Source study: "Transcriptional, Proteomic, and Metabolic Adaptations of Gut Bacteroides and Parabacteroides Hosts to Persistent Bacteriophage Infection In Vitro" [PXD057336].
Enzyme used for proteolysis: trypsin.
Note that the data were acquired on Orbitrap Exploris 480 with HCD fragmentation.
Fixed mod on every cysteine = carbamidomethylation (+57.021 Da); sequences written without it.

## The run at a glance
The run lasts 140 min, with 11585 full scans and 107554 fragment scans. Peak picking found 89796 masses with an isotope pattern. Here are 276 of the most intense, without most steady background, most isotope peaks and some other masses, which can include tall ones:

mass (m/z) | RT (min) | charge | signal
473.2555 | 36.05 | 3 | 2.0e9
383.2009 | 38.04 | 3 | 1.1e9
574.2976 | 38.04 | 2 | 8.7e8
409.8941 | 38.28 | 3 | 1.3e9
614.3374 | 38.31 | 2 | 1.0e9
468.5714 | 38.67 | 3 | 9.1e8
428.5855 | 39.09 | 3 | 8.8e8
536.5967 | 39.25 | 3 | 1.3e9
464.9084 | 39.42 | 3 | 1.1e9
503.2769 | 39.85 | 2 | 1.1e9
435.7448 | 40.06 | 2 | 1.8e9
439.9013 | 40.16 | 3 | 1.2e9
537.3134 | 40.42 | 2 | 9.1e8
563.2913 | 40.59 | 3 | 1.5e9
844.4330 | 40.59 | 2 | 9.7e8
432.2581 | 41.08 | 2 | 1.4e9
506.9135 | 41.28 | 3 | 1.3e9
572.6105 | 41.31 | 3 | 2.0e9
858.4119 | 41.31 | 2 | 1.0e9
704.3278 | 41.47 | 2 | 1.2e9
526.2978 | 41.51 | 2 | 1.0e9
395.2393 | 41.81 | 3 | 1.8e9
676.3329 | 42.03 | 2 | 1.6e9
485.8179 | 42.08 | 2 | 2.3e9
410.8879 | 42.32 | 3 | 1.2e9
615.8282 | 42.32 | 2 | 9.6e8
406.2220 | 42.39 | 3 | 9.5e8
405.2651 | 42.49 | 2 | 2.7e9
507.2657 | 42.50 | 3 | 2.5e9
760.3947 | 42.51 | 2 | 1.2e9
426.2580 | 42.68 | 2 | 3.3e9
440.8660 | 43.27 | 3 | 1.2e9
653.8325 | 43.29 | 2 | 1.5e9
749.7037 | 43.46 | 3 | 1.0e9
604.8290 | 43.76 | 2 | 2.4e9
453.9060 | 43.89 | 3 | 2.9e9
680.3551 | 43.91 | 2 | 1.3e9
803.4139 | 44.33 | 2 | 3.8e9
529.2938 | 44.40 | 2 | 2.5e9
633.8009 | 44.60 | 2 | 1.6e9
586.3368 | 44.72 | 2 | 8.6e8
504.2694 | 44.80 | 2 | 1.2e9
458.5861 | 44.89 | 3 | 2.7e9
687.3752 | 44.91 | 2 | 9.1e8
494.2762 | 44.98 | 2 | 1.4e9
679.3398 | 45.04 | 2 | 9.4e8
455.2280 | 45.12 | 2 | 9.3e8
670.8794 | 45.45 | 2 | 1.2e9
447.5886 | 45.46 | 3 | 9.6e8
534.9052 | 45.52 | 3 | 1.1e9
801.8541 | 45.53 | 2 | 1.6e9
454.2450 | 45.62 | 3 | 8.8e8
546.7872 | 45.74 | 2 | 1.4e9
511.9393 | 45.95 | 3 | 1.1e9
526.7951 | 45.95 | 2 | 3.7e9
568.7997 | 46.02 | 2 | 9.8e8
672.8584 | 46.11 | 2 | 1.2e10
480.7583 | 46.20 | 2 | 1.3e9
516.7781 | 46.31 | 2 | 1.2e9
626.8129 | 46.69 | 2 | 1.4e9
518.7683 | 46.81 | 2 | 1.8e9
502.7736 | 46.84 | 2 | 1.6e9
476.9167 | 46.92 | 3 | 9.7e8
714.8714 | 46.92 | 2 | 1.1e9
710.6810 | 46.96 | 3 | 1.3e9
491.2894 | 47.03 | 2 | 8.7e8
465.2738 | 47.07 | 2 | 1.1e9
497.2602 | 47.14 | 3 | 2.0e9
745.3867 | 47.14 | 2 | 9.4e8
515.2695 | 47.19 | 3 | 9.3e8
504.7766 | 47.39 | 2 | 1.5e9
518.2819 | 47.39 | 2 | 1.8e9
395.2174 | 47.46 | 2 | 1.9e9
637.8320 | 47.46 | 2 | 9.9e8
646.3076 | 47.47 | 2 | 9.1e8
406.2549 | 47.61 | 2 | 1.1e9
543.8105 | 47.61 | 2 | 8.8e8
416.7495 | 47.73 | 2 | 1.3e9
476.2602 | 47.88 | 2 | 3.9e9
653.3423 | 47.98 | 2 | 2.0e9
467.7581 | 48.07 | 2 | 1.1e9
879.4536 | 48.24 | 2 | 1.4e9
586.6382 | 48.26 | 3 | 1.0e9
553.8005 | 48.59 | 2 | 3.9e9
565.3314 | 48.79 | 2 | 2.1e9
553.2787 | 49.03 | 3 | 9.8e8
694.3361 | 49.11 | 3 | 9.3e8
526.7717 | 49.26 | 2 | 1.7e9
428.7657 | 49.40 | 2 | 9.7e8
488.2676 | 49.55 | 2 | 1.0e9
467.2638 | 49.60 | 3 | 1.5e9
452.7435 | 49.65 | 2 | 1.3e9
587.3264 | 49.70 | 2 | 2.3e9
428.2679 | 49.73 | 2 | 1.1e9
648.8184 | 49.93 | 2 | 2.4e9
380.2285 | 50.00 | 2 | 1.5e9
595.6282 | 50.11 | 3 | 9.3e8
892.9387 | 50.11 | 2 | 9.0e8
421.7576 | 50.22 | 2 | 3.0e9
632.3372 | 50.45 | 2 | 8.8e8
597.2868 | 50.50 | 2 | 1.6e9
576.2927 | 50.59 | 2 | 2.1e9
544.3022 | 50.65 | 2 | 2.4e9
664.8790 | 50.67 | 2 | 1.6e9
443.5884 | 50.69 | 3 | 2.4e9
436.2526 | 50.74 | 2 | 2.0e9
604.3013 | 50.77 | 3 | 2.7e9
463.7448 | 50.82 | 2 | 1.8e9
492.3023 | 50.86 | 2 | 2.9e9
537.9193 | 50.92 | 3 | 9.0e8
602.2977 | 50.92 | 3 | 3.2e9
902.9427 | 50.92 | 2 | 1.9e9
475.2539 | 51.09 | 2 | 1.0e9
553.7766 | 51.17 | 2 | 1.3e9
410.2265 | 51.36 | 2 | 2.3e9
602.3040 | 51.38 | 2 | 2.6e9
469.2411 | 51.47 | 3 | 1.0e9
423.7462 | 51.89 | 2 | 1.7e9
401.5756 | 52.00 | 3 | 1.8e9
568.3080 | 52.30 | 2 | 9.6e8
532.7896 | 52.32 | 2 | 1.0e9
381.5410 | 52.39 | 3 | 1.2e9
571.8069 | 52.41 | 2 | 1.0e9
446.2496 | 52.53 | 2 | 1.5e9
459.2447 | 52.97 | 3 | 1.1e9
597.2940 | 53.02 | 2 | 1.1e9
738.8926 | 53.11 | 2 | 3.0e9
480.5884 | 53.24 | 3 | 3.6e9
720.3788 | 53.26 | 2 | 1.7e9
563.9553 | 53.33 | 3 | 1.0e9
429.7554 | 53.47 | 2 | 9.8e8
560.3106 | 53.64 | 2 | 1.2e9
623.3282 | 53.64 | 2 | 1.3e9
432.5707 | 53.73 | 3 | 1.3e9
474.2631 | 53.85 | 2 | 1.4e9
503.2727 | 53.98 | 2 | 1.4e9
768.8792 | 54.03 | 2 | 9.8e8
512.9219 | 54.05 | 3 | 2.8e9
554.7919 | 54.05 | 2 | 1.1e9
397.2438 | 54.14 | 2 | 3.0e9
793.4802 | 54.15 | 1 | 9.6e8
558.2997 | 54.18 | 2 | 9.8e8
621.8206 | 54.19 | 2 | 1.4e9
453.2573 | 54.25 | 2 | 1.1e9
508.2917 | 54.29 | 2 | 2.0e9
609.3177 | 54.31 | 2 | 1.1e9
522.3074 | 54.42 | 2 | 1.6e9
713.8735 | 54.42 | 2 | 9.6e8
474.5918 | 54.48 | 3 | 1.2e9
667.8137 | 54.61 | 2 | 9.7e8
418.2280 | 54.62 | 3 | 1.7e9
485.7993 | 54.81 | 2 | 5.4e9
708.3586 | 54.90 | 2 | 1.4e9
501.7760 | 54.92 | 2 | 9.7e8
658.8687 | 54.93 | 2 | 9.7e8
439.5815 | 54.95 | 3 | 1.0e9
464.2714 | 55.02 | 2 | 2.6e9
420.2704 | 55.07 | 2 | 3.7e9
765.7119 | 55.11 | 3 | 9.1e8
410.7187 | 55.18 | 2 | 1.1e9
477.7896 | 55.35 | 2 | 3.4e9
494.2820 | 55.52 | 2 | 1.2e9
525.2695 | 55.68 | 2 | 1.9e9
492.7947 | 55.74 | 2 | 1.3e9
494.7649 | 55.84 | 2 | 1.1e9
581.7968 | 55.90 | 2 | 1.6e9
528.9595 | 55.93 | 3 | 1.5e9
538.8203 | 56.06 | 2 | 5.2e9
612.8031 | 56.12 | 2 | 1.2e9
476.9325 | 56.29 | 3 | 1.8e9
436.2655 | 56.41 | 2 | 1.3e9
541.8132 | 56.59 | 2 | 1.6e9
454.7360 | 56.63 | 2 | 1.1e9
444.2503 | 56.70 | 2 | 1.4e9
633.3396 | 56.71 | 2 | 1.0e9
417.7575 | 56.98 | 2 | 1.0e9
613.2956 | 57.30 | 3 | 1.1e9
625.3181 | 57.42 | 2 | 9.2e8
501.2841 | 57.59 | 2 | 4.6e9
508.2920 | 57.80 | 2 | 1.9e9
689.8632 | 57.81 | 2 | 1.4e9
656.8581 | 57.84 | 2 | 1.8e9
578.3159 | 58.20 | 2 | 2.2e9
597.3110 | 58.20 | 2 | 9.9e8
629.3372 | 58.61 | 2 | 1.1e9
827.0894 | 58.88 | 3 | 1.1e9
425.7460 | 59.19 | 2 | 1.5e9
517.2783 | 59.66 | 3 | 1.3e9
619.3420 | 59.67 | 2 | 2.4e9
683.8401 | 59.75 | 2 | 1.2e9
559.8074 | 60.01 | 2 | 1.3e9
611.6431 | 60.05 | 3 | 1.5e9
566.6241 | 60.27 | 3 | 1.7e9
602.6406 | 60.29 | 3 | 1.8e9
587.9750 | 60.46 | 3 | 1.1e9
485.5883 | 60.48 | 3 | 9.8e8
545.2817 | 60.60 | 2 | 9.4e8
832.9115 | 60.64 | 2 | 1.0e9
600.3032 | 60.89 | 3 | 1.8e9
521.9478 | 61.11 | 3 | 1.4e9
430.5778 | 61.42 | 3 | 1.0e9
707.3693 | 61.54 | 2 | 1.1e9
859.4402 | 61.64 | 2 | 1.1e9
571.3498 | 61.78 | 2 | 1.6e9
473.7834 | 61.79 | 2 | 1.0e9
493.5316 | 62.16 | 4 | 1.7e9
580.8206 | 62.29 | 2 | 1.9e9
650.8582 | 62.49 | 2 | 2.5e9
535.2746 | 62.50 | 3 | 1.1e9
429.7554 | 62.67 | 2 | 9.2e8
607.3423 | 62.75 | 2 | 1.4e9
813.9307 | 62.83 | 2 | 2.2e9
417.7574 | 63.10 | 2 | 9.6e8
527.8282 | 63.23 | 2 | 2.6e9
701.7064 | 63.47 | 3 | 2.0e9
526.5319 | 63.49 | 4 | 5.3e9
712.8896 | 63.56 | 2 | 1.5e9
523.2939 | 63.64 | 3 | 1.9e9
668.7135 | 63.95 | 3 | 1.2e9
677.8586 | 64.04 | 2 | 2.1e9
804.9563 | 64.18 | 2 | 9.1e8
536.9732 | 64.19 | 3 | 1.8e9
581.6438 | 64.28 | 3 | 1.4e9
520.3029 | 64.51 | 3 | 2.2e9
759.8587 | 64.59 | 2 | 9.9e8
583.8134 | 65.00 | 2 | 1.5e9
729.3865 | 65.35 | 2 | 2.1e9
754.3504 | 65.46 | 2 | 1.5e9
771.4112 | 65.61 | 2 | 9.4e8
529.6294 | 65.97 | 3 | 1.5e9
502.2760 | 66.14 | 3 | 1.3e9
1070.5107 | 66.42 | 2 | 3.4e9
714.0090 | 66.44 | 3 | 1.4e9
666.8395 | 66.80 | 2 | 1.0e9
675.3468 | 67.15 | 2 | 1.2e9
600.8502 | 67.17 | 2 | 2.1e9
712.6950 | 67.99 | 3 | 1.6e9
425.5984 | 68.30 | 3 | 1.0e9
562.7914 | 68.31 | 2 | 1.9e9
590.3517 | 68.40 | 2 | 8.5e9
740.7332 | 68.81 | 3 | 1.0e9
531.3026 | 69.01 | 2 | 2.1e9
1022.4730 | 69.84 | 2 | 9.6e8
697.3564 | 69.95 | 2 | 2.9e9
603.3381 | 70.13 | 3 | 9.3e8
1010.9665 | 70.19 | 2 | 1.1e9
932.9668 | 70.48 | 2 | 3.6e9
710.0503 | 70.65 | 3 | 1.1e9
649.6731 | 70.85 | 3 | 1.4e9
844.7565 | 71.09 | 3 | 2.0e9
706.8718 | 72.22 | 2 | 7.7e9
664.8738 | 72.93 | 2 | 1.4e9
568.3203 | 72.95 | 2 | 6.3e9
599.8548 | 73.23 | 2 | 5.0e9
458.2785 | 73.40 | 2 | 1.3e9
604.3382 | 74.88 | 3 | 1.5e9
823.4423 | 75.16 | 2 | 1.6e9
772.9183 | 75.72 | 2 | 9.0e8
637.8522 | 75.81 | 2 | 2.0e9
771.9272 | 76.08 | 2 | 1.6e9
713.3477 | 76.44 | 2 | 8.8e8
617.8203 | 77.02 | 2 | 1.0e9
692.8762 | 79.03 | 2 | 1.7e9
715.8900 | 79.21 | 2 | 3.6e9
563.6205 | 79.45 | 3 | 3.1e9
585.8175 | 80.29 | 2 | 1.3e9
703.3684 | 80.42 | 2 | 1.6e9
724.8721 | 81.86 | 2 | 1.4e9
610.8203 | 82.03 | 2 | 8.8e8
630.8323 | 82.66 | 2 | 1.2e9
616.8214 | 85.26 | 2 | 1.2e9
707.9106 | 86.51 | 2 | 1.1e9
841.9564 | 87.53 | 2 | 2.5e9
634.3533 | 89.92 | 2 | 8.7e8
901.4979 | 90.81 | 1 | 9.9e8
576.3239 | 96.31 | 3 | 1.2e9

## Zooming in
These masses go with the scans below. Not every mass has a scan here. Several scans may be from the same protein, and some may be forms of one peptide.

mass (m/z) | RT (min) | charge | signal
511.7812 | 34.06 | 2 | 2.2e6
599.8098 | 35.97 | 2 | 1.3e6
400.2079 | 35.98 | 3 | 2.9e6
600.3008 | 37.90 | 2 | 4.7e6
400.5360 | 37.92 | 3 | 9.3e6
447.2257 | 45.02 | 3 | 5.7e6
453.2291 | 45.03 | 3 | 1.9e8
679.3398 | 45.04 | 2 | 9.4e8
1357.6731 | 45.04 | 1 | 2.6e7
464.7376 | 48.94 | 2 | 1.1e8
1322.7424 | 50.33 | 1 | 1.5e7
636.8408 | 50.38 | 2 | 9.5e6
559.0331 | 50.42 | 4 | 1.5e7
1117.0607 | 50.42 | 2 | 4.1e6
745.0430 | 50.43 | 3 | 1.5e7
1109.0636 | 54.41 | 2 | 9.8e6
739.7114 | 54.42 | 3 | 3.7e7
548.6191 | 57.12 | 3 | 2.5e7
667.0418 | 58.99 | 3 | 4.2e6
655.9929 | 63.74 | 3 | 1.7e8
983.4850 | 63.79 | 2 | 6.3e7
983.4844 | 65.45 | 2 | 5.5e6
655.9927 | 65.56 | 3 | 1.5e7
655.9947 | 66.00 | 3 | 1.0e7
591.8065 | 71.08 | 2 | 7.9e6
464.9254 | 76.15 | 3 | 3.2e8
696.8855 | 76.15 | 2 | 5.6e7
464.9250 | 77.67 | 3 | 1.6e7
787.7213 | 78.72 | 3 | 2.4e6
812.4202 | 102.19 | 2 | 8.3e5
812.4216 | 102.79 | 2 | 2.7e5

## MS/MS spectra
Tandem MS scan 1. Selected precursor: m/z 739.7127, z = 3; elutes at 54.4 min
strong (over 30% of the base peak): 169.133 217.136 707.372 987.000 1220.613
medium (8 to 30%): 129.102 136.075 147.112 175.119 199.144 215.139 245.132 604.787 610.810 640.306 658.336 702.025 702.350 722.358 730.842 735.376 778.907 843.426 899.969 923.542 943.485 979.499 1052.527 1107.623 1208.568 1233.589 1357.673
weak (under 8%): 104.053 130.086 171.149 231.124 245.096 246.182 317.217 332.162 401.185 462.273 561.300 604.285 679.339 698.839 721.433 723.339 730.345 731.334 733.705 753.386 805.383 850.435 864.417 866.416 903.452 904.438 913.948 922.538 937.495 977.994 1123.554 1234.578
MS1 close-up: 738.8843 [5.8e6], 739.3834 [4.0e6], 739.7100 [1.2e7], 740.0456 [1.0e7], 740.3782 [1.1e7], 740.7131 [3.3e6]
Call: IMSSLEAKHPGESEYLQAVK 99%
Explained peaks:
ion	m/z
y18++	987.000
a2+	217.136
y11+	1220.613
b2+	245.132
y11++	610.810
y19++	1052.527
y1-H2O+	129.102
y17++	943.485
y15++	843.426
b9-H2O+	979.499
y12+	1357.673
y1+	147.112
y18+++	658.336
y16++	899.969
y14++	778.907
immonium Y	136.075
y10+	1123.554
immonium M	104.053
y3+	317.217
y12++	679.339
y8+	937.495
y2+	246.182
b3+	332.162
prec-H2O+++	733.705
y18-H2O++	977.994
y1-NH3+	130.086
b4-H2O+	401.185

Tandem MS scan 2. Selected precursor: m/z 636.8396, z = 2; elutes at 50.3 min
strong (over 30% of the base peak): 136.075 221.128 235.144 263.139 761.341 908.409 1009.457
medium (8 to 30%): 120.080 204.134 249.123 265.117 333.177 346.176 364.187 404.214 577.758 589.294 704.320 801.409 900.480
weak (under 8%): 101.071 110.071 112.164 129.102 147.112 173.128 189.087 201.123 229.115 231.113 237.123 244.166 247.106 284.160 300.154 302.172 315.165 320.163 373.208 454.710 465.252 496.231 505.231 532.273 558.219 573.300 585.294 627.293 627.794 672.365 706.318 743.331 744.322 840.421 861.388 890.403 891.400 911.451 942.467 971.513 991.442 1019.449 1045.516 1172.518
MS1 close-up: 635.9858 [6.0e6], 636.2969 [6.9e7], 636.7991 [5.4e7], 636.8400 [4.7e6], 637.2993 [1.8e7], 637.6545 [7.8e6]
Call: TSLAVEVTNNPK 90%
Explained peaks:
ion	m/z
y7+	801.409
y8+	900.480
y1-H2O+	129.102
y9+	971.513
b3-H2O+	284.160
y1+	147.112
y6+	672.365
y5+	573.300
b3+	302.172
b4+	373.208
y2+	244.166
b2+	189.087

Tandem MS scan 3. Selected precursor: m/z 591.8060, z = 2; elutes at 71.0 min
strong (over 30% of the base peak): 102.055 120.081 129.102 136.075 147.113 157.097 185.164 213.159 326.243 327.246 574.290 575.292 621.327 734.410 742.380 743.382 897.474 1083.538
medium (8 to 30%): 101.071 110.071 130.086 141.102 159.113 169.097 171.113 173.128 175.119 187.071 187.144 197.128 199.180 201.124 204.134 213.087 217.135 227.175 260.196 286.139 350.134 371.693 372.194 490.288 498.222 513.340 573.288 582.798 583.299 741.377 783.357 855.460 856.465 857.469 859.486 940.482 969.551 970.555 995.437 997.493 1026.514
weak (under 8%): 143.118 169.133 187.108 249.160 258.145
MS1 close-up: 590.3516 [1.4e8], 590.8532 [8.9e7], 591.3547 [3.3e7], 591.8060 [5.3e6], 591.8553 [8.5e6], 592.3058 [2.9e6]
Call: VGEYLMTELK 99%
Explained peaks:
ion	m/z
a2+	129.102
y9+	1083.538
immonium Y	136.075
b2+	157.097
y1+	147.113
y6+	734.410
y5+	621.327
y7+	897.474
immonium E	102.055
b3+	286.139
y4+	490.288
y1-NH3+	130.086
y2+	260.196
y8+	1026.514
int. GEY	350.134
prec-H2O++ isotope	583.299
prec-H2O++	582.798
a3+	258.145

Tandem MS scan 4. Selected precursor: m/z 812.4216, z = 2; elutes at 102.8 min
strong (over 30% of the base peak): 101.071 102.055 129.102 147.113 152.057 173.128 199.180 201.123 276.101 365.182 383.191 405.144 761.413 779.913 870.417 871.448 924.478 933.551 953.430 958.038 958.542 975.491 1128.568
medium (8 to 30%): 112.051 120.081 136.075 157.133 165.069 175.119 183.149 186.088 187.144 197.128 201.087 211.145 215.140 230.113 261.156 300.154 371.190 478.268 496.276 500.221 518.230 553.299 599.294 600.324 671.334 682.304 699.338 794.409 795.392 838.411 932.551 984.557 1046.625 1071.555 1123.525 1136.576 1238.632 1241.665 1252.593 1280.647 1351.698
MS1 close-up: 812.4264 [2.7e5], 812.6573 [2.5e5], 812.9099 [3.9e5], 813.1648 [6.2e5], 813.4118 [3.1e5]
Call: [Gln->pyro-Glu]-QVATLGFYSNSVINK 99%
Explained peaks:
ion	m/z
y10+	1128.568
b4-H2O+	365.182
y1-H2O+	129.102
y1+	147.113
b4+	383.191
y7+	761.413
y8+	924.478
immonium Q	101.071
b6+	553.299
immonium Y	136.075
b5-H2O+	478.268
immonium F	120.081
b5+	496.276
y2+	261.156
y9+	1071.555
y11+	1241.665

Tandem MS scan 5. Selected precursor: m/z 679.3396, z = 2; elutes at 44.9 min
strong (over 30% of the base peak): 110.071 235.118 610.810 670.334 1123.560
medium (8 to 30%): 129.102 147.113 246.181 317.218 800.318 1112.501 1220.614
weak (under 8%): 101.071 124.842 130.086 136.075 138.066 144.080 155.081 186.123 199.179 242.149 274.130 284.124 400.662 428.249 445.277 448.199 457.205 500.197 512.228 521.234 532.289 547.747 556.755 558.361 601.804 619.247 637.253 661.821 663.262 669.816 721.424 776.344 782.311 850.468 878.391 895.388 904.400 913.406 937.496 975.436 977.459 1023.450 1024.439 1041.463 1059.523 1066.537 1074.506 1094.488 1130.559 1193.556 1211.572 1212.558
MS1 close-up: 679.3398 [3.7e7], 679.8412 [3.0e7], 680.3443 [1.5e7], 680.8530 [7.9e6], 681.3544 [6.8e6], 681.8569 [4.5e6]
Compared with scan 1, this peptide measures about 859.45 Da lighter. Recurring here: that scan's y1+, y2+, y3+, y8+, y10+, y11+ and y11++.
Call: HPGESEYLQAVK 99%
Explained peaks:
ion	m/z
prec-H2O++	670.334
b2+	235.118
y11++	610.810
immonium H	110.071
y10+	1123.560
y11+	1220.614
y1+	147.113
b10+	1112.501
y2+	246.181
b7+	800.318
y1-H2O+	129.102
y3+	317.218
y9+	1066.537
b10-H2O+	1094.488
b8+	913.406
y1-NH3+	130.086
b8++	457.205
y8+	937.496
b7-H2O+	782.311
immonium Q	101.071
b11-H2O+	1193.556
b11+	1211.572
b8-H2O+	895.388
b9-H2O+	1023.450
b9+	1041.463
b3-H2O+	274.130
y6+	721.424
b9++	521.234
y4+	445.277
int. PG	155.081
b9-H2O++	512.228
int. PGE	284.124
b10++	556.755
b10-H2O++	547.747
b8-H2O++	448.199
y11-H2O++	601.804
int. LQ	242.149
y5+	558.361
immonium Y	136.075
int. PGESE	500.197
y7+	850.468
b6+	637.253
b7++	400.662
b9-NH3+	1024.439
b6-H2O+	619.247
y4-NH3+	428.249
int. PGESEY	663.262

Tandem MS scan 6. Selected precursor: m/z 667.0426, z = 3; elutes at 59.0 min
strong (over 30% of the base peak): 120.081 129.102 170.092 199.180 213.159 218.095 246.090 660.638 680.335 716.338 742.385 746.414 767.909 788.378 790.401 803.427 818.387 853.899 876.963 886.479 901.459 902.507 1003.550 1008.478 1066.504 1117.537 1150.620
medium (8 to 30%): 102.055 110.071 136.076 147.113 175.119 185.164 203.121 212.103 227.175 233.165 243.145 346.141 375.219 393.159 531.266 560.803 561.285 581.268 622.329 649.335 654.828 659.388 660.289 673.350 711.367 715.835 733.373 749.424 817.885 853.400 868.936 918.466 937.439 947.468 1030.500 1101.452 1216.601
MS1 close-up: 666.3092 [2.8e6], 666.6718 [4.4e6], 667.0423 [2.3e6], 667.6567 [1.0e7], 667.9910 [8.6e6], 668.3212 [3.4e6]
Call: LLKEQHVFTGVSGTNVLR via the M+1 peak 90%
Explained peaks:
ion	m/z
immonium F	120.081
y7+	746.414
a2+	199.180
y9+	902.507
y11+	1150.620
y10+	1003.550
y16++	886.479
y6+	659.388
b2+	227.175
immonium E	102.055
y1+	175.119
immonium H	110.071
b6++	375.219
b6+	749.424

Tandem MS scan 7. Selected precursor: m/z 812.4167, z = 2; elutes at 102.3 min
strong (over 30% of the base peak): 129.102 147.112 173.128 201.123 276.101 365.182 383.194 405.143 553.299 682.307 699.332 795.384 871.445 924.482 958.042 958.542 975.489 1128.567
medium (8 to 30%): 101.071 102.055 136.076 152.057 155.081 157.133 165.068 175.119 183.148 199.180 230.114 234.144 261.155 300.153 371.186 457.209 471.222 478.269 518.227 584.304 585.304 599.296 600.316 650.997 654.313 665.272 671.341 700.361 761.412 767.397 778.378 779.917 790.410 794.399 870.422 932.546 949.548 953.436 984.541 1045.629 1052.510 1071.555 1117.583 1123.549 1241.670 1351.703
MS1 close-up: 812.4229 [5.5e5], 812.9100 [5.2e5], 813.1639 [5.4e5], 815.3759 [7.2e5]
Same precursor as scan 4 and at about the same time. The peaks in common include that scan's b6+, y1+, y2+, y7+, y8+, y9+, y10+ and y11+.
Call: [Gln->pyro-Glu]-QVATLGFYSNSVINK 90%
Explained peaks:
ion	m/z
y10+	1128.567
b4-H2O+	365.182
y1-H2O+	129.102
b4+	383.194
y8+	924.482
y1+	147.112
b6+	553.299
y7+	761.412
y2+	261.155
immonium Q	101.071
immonium Y	136.076
y9+	1071.555
b5-H2O+	478.269
b7+	700.361
y11+	1241.670

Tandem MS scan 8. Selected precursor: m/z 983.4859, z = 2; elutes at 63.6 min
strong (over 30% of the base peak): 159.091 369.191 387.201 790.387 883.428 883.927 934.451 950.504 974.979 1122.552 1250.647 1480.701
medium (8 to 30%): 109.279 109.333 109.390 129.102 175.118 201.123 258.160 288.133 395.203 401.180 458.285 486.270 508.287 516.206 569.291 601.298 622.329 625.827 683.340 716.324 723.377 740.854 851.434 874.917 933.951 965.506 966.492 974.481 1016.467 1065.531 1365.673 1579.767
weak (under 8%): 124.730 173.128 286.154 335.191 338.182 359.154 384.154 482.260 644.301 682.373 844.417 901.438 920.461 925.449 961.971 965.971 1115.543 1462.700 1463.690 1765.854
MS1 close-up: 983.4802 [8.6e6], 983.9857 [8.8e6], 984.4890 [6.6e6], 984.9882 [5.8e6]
Call: VTWVDDKGDVQTNLGYR 99%
Explained peaks:
ion	m/z
y10+	1122.552
immonium W	159.091
y15++ isotope	883.927
y13+	1480.701
b3-H2O+	369.191
y15++	883.428
prec-NH3++	974.979
y16++ isotope	934.451
y11+	1250.647
y8+	950.504
b3+	387.201
y14++	790.387
y12+	1365.673
prec-H2O++	974.481
y7+	851.434
y16++	933.951
y6+	723.377
y3+	395.203
y13++	740.854
y14+	1579.767
y1+	175.118
y12++	683.340
y9+	1065.531
b9+	1016.467
y11++	625.827
b4+	486.270
int. WV-CO	258.160
int. WVD	401.180
y5+	622.329
int. TW	288.133
int. WVDD	516.206
b2+	201.123
b5+	601.298
b6+	716.324
y4+	508.287
y15-NH3++	874.917
int. WV	286.154
a2+	173.128
b7+	844.417
b10+	1115.543
y15+	1765.854
b8+	901.438
int. DDK	359.154
y13-H2O+	1462.700
y2+	338.182

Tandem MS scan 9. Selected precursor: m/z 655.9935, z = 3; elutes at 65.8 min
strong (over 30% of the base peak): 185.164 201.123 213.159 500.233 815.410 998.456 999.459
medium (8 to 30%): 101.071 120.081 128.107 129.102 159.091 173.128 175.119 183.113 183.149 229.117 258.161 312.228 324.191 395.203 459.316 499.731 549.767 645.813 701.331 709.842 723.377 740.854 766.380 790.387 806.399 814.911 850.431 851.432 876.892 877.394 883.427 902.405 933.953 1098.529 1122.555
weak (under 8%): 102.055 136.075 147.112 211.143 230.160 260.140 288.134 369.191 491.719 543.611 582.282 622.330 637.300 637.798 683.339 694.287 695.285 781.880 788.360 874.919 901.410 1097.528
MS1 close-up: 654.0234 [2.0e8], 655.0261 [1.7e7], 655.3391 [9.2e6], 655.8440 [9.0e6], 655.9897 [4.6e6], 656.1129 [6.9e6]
The same neutral mass as scan 8, in a different charge state, but 2 min later. Recurring here: scan 8's y6+, y7+, y10+, y12++, y13++, y14++, y15++ and y16++.
Call: VTWVDDKGDVQTNLGYR 99%
Explained peaks:
ion	m/z
b2+	201.123
b9-H2O+	998.456
immonium W	159.091
y15++	883.427
a2+	173.128
y14++	790.387
y13++	740.854
b9-H2O++	499.731
y7+	851.432
y6+	723.377
y10+	1122.555
y1+	175.119
immonium Q	101.071
b2-H2O+	183.113
y3+	395.203
y16++	933.953
y5+	622.330
immonium Y	136.075
y12++	683.339
int. TW	288.134
int. TW-CO	260.140
y15-NH3++	874.919
y14-NH3++	781.880
b3-H2O+	369.191
b10-H2O+	1097.528

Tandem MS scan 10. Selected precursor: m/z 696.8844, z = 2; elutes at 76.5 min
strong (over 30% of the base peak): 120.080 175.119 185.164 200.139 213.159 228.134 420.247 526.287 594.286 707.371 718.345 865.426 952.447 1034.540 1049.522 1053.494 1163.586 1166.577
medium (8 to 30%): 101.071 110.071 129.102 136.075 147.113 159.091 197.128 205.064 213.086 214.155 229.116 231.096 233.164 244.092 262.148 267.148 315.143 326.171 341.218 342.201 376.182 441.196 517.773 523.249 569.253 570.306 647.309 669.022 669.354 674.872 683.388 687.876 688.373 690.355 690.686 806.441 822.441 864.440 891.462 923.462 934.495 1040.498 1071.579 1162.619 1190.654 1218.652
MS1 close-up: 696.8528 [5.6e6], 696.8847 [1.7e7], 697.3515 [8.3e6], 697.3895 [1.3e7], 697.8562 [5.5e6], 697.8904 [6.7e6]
Call: LVEPDRIFTFR 99%
Explained peaks:
ion	m/z
y8++	526.287
y6++	420.247
y1+	175.119
a2+	185.164
y8-NH3+	1034.540
immonium F	120.080
b2+	213.159
y9-NH3+	1163.586
b10+	1218.652
prec-NH3++	688.373
b7-NH3+	806.441
prec-H2O++	687.876
y8-NH3++	517.773
int. PD	213.086
a10+	1190.654
y4+	570.306
y5+	683.388
int. VEPD	441.196
int. VE	229.116
b3+	342.201
int. VEP	326.171
b9+	1071.579
Another precursor seems to contribute: ETIDQVIAFNDK [z=2] - y1+ 147.113, b2+ 231.096, y3+ 376.182, y4+ 523.249, y5+ 594.286, y6+ 707.371, y8+ 934.495, y9+ 1049.522

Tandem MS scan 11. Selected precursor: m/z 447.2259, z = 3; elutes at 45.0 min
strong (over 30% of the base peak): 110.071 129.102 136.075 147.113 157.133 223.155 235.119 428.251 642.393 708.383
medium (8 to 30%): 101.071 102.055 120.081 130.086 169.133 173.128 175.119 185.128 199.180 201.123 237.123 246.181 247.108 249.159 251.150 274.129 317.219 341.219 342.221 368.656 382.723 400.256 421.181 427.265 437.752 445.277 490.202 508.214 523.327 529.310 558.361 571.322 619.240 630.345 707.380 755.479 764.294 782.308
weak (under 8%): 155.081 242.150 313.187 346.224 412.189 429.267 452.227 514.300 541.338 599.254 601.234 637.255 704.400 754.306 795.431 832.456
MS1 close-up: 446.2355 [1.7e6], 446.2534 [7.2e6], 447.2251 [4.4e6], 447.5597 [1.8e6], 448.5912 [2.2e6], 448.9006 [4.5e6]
Relative to scan 5, the neutral mass is about 18.01 Da lighter. Shared peaks include that scan's b2+, y1+, y2+, y3+, y4+ and y5+. Moved by the same mass: scan 5's b6+ to 619.240, b7+ to 782.308, y7+ to 832.456.
Call: HPGESE[Dehydrated]YLQAVK 80% or HPGES[Dehydrated]EYLQAVK 5%
Explained peaks for the first candidate:
ion	m/z
immonium Y	136.075
y1-H2O+	129.102
immonium H	110.071
y1+	147.113
y4-NH3+	428.251
b2+	235.119
y1-NH3+	130.086
immonium E	102.055
b7+	782.308
y5+	558.361
y4+	445.277
immonium Q	101.071
b6+	619.240
y3+	317.219
b4+	421.181
b5-H2O+	490.202
y2+	246.181
b3-H2O+	274.129
b5+	508.214
b7-H2O+	764.294
y4-H2O+	427.265
int. PG	155.081
int. LQ	242.150
y7+	832.456
int. LQA	313.187
y5-NH3+	541.338
y6-NH3+	704.400
b6-H2O+	601.234

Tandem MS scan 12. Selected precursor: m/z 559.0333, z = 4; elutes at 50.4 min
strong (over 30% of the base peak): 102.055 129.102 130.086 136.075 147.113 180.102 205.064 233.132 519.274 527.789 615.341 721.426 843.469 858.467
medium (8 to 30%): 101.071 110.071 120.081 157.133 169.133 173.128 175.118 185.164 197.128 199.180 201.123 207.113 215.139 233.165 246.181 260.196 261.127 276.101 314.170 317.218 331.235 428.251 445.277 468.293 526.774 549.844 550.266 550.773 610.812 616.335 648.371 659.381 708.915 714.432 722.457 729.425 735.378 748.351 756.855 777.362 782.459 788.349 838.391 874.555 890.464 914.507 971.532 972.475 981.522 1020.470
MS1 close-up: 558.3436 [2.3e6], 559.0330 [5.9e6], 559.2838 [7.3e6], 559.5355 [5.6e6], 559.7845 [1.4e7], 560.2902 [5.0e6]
Compared with scan 1, this peptide measures about 15.99 Da heavier. Recurring here: scan 1's y1+, y2+, y3+ and y11++. Moved by the same mass: that scan's b2+ to 261.127.
Call: IM[Oxidation]SSLEAKHPGESEYLQAVK 90%
Explained peaks:
ion	m/z
immonium Y	136.075
y1-H2O+	129.102
y1+	147.113
y6+	721.426
immonium E	102.055
y1-NH3+	130.086
a2+	233.132
y4+	445.277
b14++	756.855
b2+	261.127
immonium H	110.071
y2+	246.181
y11++	610.812
int. LEA	314.170
y3+	317.218
immonium Q	101.071
y4-NH3+	428.251
b15++	838.391
b2-CH4SO+	197.128
b7+	748.351
Another precursor seems to contribute: M[Oxidation]GAEVFHALK [z=2] - b2+ 205.064, y2+ 260.196, b3+ 276.101, y3+ 331.235, y4+ 468.293, y6+ 714.432, y7+ 843.469, y8+ 914.507, y9+ 971.532

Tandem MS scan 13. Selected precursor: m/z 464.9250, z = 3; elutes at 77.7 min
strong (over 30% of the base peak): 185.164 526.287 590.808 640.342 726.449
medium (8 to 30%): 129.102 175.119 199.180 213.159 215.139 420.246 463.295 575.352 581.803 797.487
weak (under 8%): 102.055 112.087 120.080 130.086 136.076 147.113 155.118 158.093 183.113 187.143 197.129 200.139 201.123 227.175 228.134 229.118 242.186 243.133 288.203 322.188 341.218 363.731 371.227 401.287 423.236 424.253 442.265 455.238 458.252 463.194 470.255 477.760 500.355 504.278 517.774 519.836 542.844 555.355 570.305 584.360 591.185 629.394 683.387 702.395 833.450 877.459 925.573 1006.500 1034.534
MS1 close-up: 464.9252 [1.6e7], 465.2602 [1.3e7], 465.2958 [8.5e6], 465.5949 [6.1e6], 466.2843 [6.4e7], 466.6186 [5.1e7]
The same neutral mass as scan 10, at another charge. Shared peaks include that scan's b2+, y1+, y4+, y5+, y6++ and y8++.
Call: LVEPDRIFTFR 99%
Explained peaks:
ion	m/z
y9++	590.808
y8++	526.287
a2+	185.164
y10++	640.342
y9-H2O++	581.803
b2+	213.159
y6++	420.246
y1+	175.119
immonium F	120.080
y8-NH3++	517.774
y4+	570.305
int. VE-CO	201.123
y3+	423.236
immonium E	102.055
y5+	683.387
int. VE	229.118
y1-NH3+	158.093
y2+	322.188
immonium R-NH3	112.087
y7++	477.760
y8-NH3+	1034.534
Another precursor seems to contribute: LIEIKAPEVILR [z=3] - b2+ 227.175, y2+ 288.203, y3+ 401.287, y4+ 500.355, y5+ 629.394, y6+ 726.449, y7+ 797.487

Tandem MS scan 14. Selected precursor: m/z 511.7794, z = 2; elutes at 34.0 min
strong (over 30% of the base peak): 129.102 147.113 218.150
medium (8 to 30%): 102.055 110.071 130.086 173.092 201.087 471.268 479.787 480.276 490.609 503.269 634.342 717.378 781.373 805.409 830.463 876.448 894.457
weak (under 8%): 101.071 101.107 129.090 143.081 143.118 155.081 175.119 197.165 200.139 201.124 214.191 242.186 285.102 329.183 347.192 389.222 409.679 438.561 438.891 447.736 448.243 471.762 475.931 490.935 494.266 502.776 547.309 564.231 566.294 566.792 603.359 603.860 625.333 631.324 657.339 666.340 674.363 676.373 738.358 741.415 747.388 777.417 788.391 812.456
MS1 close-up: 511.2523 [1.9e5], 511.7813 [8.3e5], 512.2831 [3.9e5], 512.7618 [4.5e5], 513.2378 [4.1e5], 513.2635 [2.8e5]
Call: KIM[Oxidation]SSLEAK 99%
Explained peaks:
ion	m/z
y1-H2O+	129.102
y2+	218.150
y1+	147.113
prec-NH3++	503.269
y7+	781.373
b7+	805.409
y8+	894.457
y7-CH4SO+	717.378
y1-NH3+	130.086
y8-CH4SO+	830.463
int. EA-CO	173.092
y6+	634.342
immonium E	102.055
b8+	876.448
int. EA	201.087
a1+	101.107
b7-CH4SO+	741.415
y2-H2O+	200.139
b6+	676.373
b3+	389.222
b2+	242.186
prec-H2O++	502.776
y8++	447.736
a2+	214.191
b7-NH3+	788.391
y3-H2O+	329.183
y2-NH3+	201.124
y3+	347.192
a7+	777.417
y5+	547.309

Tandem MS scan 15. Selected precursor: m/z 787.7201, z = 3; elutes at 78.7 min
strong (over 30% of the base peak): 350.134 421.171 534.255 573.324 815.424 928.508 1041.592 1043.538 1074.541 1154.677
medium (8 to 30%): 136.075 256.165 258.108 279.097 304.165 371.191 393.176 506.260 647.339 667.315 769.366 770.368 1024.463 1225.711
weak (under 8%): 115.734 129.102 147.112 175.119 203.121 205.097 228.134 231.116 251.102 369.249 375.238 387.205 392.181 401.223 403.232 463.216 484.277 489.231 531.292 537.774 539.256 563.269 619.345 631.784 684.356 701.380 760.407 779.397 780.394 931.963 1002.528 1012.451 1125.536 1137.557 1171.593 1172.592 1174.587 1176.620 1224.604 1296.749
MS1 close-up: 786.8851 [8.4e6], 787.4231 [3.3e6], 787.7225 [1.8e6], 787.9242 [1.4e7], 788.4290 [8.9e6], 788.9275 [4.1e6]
Call: EVCTAHNTVLVLDEIQSGYGR 90%
Explained peaks:
ion	m/z
immonium Y	136.075
y9+	1024.463
y6+	667.315
b10+	1125.536
y10+	1137.557
y5+	539.256
y7+	780.394
b9+	1012.451
b10++	563.269
y1+	175.119
b11+	1224.604
Another precursor seems to contribute: YDAAIILNQPSLEK [z=2] - y1+ 147.112, b2+ 279.097, b3+ 350.134, b4+ 421.171, b5+ 534.255, y5+ 573.324, b6+ 647.339, y6+ 701.380, y7+ 815.424, y8+ 928.508, b9+ 1002.528, y9+ 1041.592, y10+ 1154.677, y11+ 1225.711, y12+ 1296.749

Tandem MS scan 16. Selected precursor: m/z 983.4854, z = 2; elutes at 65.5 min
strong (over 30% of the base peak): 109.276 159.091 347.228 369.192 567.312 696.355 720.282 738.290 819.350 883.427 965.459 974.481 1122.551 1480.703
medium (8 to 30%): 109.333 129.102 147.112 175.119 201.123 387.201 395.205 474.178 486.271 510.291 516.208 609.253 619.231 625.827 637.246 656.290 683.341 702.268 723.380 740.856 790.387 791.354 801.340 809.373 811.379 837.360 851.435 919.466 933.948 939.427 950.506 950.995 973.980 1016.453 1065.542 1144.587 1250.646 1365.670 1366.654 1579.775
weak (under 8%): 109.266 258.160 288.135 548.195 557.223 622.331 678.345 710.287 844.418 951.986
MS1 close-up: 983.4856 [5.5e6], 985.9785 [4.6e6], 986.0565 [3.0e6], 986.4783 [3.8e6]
Same precursor as scan 8, but 2 min later. Shared peaks include that scan's y12+, y12++, y13+, y13++, y14+, y14++, y15++ and y16++.
Call: VTWVDDKGDVQTNLGYR 99%
Explained peaks:
ion	m/z
y10+	1122.551
y13+	1480.703
y15++	883.427
immonium W	159.091
b3-H2O+	369.192
prec-H2O++	974.481
y14++	790.387
y16++	933.948
y12+	1365.670
y8+	950.506
y11+	1250.646
b3+	387.201
y7+	851.435
y6+	723.380
y12++	683.341
y13++	740.856
y11++	625.827
y14+	1579.775
y1+	175.119
y9+	1065.542
y3+	395.205
b4+	486.271
b2+	201.123
int. WVDD	516.208
b7+	844.418
y5+	622.331
int. TW	288.135

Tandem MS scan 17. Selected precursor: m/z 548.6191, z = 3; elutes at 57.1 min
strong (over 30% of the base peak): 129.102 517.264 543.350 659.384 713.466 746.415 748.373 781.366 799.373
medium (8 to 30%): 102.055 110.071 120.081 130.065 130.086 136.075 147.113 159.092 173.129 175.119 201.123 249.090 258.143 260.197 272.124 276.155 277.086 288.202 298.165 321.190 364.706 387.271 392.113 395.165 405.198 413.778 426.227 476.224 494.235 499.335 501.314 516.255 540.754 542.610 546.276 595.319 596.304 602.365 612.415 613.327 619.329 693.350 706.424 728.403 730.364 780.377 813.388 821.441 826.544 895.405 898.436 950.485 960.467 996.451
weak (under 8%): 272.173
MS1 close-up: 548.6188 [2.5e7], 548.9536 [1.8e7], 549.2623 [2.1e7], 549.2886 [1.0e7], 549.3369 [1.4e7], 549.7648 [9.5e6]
Call: EQHVFTGVSGTNVLR 99%
Explained peaks:
ion	m/z
y7+	746.415
y6+	659.384
b7+	799.373
b7-H2O+	781.366
immonium F	120.081
y4+	501.314
y7-H2O++	364.706
y7-H2O+	728.403
y5+	602.365
y1+	175.119
b3+	395.165
b4+	494.235
y3+	387.271
b4-H2O+	476.224
y6-H2O++	321.190
y2+	288.202
b8+	898.436
a1+	102.055
immonium H	110.071
int. TGV	258.143
Another precursor seems to contribute: M[Oxidation]EDYPSVLK [z=2] - y1+ 147.113, y2+ 260.197, b2+ 277.086, b3+ 392.113, y5+ 543.350, y7+ 821.441, y8+ 950.485

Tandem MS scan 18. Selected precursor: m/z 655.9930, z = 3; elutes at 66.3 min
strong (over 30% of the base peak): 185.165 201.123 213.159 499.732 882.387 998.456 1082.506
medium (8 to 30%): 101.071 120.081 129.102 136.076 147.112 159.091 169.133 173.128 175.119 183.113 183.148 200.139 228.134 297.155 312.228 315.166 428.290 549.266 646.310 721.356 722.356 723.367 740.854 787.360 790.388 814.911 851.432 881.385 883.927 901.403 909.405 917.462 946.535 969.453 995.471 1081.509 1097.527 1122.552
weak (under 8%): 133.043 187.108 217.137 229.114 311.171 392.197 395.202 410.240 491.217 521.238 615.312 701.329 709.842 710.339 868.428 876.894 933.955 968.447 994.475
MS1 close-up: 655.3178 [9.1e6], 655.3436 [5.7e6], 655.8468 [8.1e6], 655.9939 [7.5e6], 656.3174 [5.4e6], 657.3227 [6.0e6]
The same neutral mass as scan 8, at another charge, but 3 min later. Recurring here: that scan's y1+, y3+, y6+, y7+, y10+, y13++, y14++ and y16++.
Call: VTWVDDKGDVQTNLGYR 99%
Explained peaks:
ion	m/z
b9-H2O+	998.456
b9-H2O++	499.732
b2+	201.123
a2+	173.128
immonium W	159.091
y14++	790.388
y6+	723.367
b10-H2O+	1097.527
b10-H2O++	549.266
y1+	175.119
y13++	740.854
y10+	1122.552
b2-H2O+	183.113
y7+	851.432
immonium Y	136.076
immonium Q	101.071
y3+	395.202
y16++	933.955
Another precursor seems to contribute: VIVPNGDFYASK [z=2] - y1+ 147.112, b2+ 213.159, b3+ 312.228, y5+ 615.312, y7+ 787.360, y8+ 901.403

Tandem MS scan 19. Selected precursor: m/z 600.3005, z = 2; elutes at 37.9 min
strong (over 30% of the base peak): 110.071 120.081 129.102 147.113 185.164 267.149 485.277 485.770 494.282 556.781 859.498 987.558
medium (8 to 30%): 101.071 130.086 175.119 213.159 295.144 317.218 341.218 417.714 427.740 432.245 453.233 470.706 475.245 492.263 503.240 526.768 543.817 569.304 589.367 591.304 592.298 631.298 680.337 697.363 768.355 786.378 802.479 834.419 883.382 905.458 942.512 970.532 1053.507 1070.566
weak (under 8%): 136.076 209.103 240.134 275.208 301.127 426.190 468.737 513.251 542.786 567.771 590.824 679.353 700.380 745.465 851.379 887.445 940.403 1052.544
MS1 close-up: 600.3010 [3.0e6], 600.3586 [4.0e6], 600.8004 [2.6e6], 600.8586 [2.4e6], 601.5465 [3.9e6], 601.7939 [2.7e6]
Call: FFAHQHN[Deamidated]GIK 99%
Explained peaks:
ion	m/z
y1-H2O+	129.102
y1+	147.113
immonium F	120.081
immonium H	110.071
a2+	267.149
y8+	905.458
immonium Q	101.071
y8++	453.233
y1-NH3+	130.086
y4+	432.245
y3+	317.218
y7++	417.714
y9++	526.768
y7+	834.419
b2+	295.144
y5+	569.304
y6+	697.363
b7+	883.382
y6-NH3+	680.337
b5+	631.298
b6+	768.355
b8++	470.706
b4+	503.240
a4+	475.245
b8+	940.403
int. AH	209.103

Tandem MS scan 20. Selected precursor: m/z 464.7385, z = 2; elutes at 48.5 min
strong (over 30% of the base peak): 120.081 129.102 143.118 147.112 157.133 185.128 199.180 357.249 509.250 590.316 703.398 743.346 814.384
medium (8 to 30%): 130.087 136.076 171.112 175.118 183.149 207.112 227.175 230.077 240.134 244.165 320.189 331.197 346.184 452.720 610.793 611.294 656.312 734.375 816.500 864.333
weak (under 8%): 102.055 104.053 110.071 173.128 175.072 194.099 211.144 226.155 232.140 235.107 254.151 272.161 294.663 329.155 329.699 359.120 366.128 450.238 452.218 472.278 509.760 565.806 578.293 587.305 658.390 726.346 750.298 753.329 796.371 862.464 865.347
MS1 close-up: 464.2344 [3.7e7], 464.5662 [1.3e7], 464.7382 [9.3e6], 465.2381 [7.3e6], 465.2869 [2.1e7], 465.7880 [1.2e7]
Call: LASFYNGR via the M+1 peak 99%
Explained peaks:
ion	m/z
y6+	743.346
a2+	157.133
y4+	509.250
b2+	185.128
immonium F	120.081
y7+	814.384
a3+	244.165
y5+	656.312
immonium Y	136.076
y1+	175.118
y3+	346.184
b3+	272.161
y7-H2O+	796.371
y3-NH3+	329.155
b3-H2O+	254.151
y2+	232.140

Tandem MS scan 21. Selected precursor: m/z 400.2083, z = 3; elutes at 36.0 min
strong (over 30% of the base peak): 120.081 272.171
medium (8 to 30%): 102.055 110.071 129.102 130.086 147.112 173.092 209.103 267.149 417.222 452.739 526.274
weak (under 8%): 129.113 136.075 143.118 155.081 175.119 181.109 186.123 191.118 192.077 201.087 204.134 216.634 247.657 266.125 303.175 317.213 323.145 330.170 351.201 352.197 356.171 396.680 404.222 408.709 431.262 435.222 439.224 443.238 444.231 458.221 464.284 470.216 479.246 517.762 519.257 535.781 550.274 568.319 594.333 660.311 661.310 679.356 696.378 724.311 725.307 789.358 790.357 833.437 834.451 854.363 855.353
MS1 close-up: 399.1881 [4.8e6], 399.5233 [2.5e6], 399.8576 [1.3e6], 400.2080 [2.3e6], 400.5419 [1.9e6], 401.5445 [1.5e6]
Against scan 19, this peptide measures about 0.98 Da lighter. Recurring here: scan 19's y1+. Shifted by that mass, divided by the ion's charge: scan 19's b8++ to 470.216, y4+ to 431.262, y5+ to 568.319, y6+ to 696.378, y7+ to 833.437.
Call: FFAHQHNGIK 99%
Explained peaks:
ion	m/z
immonium F	120.081
y1-H2O+	129.102
y8++	452.739
y7++	417.222
a2+	267.149
immonium H	110.071
y9++	526.274
y1+	147.112
y1-NH3+	130.086
int. AH	209.103
y6+	696.378
y5+	568.319
y6-NH3+	679.356
int. FAH	356.171
b8++	470.216
y7-NH3++	408.709
y8-NH3++	444.231
y7+	833.437
y4+	431.262
int. HQ	266.125
int. AH-CO	181.109
y9-NH3++	517.762

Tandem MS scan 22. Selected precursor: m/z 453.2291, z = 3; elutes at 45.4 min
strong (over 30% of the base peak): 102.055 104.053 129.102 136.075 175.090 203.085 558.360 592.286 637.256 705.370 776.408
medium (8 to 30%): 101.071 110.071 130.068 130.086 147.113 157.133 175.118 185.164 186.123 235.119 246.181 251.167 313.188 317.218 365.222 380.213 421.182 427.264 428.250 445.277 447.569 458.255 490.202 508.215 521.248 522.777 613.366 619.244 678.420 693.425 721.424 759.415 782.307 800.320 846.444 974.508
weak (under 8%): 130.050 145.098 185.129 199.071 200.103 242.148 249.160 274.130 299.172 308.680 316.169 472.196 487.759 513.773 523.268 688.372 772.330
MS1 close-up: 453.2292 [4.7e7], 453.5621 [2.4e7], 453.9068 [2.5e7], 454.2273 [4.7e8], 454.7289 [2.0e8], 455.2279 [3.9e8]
The same neutral mass as scan 5, at another charge and at about the same time. Shared peaks include scan 5's b6+, b7+, y1+, y2+, y3+, y4+, y5+ and y6+.
Call: HPGESEYLQAVK 99%
Explained peaks:
ion	m/z
immonium Y	136.075
y1-H2O+	129.102
b6+	637.256
y5+	558.360
immonium E	102.055
y1+	147.113
b2+	235.119
y6+	721.424
y4+	445.277
b7+	800.320
b6-H2O+	619.244
b5-H2O+	490.202
y3+	317.218
y4-NH3+	428.250
b5+	508.215
y1-NH3+	130.086
b4+	421.182
y2+	246.181
b7-H2O+	782.307
int. LQA	313.188
immonium Q	101.071
y4-H2O+	427.264
immonium H	110.071
b3-H2O+	274.130
int. QAV	299.172
a7+	772.330
Another precursor seems to contribute: MAIANTMR [z=2] - y1+ 175.118, b2+ 203.085, b3+ 316.169, y4+ 521.248, y5+ 592.286, y6+ 705.370, y7+ 776.408

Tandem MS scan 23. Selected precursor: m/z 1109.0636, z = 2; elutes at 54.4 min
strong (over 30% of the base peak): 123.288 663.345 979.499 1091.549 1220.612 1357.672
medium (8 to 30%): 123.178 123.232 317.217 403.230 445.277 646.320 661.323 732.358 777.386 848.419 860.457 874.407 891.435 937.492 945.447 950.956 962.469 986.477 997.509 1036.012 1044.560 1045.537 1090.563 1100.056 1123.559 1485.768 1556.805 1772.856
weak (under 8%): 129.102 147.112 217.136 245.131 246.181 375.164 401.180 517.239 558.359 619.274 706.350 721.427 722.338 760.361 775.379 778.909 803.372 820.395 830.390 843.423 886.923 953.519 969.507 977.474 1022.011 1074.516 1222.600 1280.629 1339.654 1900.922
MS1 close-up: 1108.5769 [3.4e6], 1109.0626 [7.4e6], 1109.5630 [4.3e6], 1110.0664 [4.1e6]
The same neutral mass as scan 1, in a different charge state and at about the same time. The peaks in common include scan 1's y2+, y3+, y8+, y10+, y11+, y12+, y14++ and y15++.
Call: IMSSLEAKHPGESEYLQAVK 99%
Explained peaks:
ion	m/z
y11+	1220.612
b9-H2O+	979.499
y12+	1357.672
b18++	986.477
b19++	1036.012
prec-H2O++	1100.056
b17++	950.956
y3+	317.217
b7+	732.358
b9+	997.509
b8+	860.457
y13+	1485.768
y4+	445.277
b6+	661.323
y10+	1123.559
y14+	1556.805
b16+	1772.856
y8+	937.492
y12-H2O+	1339.654
a2+	217.136
y1-H2O+	129.102
y14++	778.909
b15++	830.390
b2+	245.131
b17+	1900.922
y15++	843.423
y6+	721.427
y5+	558.359
b16++	886.923
b12+	1280.629
b4-H2O+	401.180
y1+	147.112
b18-H2O++	977.474
y2+	246.181

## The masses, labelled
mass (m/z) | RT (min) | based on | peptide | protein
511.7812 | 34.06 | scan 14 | KIM[Oxidation]SSLEAK | a variant or close relative of Glutamate dehydrogenase (A0A3E4KQC1)
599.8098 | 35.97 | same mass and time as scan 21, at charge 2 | FFAHQHNGIK | Aspartate aminotransferase family protein (A0A3E4KWY2)
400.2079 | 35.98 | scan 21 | FFAHQHNGIK | Aspartate aminotransferase family protein (A0A3E4KWY2)
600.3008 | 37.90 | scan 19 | FFAHQHN[Deamidated]GIK | Aspartate aminotransferase family protein (A0A3E4KWY2)
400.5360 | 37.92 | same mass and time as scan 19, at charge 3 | FFAHQHN[Deamidated]GIK | Aspartate aminotransferase family protein (A0A3E4KWY2)
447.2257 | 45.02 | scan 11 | HPGESE[Dehydrated]YLQAVK (site uncertain) | Glutamate dehydrogenase (A0A3E4KQC1)
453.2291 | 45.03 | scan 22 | HPGESEYLQAVK | Glutamate dehydrogenase (A0A3E4KQC1)
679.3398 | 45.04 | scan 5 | HPGESEYLQAVK | Glutamate dehydrogenase (A0A3E4KQC1)
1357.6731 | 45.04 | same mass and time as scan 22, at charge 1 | HPGESEYLQAVK | Glutamate dehydrogenase (A0A3E4KQC1)
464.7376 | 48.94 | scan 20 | LASFYNGR via the M+1 peak | Aspartate aminotransferase family protein (A0A3E4KWY2)
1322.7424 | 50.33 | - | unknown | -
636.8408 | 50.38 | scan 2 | TSLAVEVTNNPK | Aspartate aminotransferase family protein (A0A3E4KWY2)
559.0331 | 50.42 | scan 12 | IM[Oxidation]SSLEAKHPGESEYLQAVK | Glutamate dehydrogenase (A0A3E4KQC1)
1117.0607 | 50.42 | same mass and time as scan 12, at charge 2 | IM[Oxidation]SSLEAKHPGESEYLQAVK | Glutamate dehydrogenase (A0A3E4KQC1)
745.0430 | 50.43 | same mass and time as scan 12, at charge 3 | IM[Oxidation]SSLEAKHPGESEYLQAVK | Glutamate dehydrogenase (A0A3E4KQC1)
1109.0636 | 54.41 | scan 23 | IMSSLEAKHPGESEYLQAVK | Glutamate dehydrogenase (A0A3E4KQC1)
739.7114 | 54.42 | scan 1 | IMSSLEAKHPGESEYLQAVK | Glutamate dehydrogenase (A0A3E4KQC1)
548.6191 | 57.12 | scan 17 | EQHVFTGVSGTNVLR | Aspartate aminotransferase family protein (A0A3E4KWY2)
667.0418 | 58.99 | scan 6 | LLKEQHVFTGVSGTNVLR via the M+1 peak | Aspartate aminotransferase family protein (A0A3E4KWY2)
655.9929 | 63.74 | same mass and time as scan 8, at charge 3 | VTWVDDKGDVQTNLGYR | Glutamate dehydrogenase (A0A3E4KQC1)
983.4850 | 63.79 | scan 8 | VTWVDDKGDVQTNLGYR | Glutamate dehydrogenase (A0A3E4KQC1)
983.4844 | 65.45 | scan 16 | VTWVDDKGDVQTNLGYR | Glutamate dehydrogenase (A0A3E4KQC1)
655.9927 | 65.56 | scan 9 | VTWVDDKGDVQTNLGYR | Glutamate dehydrogenase (A0A3E4KQC1)
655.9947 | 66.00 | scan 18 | VTWVDDKGDVQTNLGYR | Glutamate dehydrogenase (A0A3E4KQC1)
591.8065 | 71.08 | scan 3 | VGEYLMTELK | Aspartate aminotransferase family protein (A0A3E4KWY2)
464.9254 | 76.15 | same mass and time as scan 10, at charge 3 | LVEPDRIFTFR | Glutamate dehydrogenase (A0A3E4KQC1)
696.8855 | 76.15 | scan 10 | LVEPDRIFTFR | Glutamate dehydrogenase (A0A3E4KQC1)
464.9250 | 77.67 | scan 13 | LVEPDRIFTFR | Glutamate dehydrogenase (A0A3E4KQC1)
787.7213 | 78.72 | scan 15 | EVCTAHNTVLVLDEIQSGYGR | Aspartate aminotransferase family protein (A0A3E4KWY2)
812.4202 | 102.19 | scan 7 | [Gln->pyro-Glu]-QVATLGFYSNSVINK | Aspartate aminotransferase family protein (A0A3E4KWY2)
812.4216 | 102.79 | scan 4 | [Gln->pyro-Glu]-QVATLGFYSNSVINK | Aspartate aminotransferase family protein (A0A3E4KWY2)

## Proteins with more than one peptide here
- Scans 1, 5, 8, 9, 10, 11, 12, 13, 14, 16, 18, 22 and 23: 5 peptides of Glutamate dehydrogenase (DWX27_17515, A0A3E4KQC1, Bacteroides intestinalis) or of its close relatives.
- Scans 2, 3, 4, 6, 7, 15, 17, 19, 20 and 21: 8 peptides of Aspartate aminotransferase family protein (DWX27_22195, A0A3E4KWY2, Bacteroides intestinalis). These scans cover residues 56-70, 106-113, 127-138, 196-216, 220-229, 294-303 and 333-350 of its 373 residues.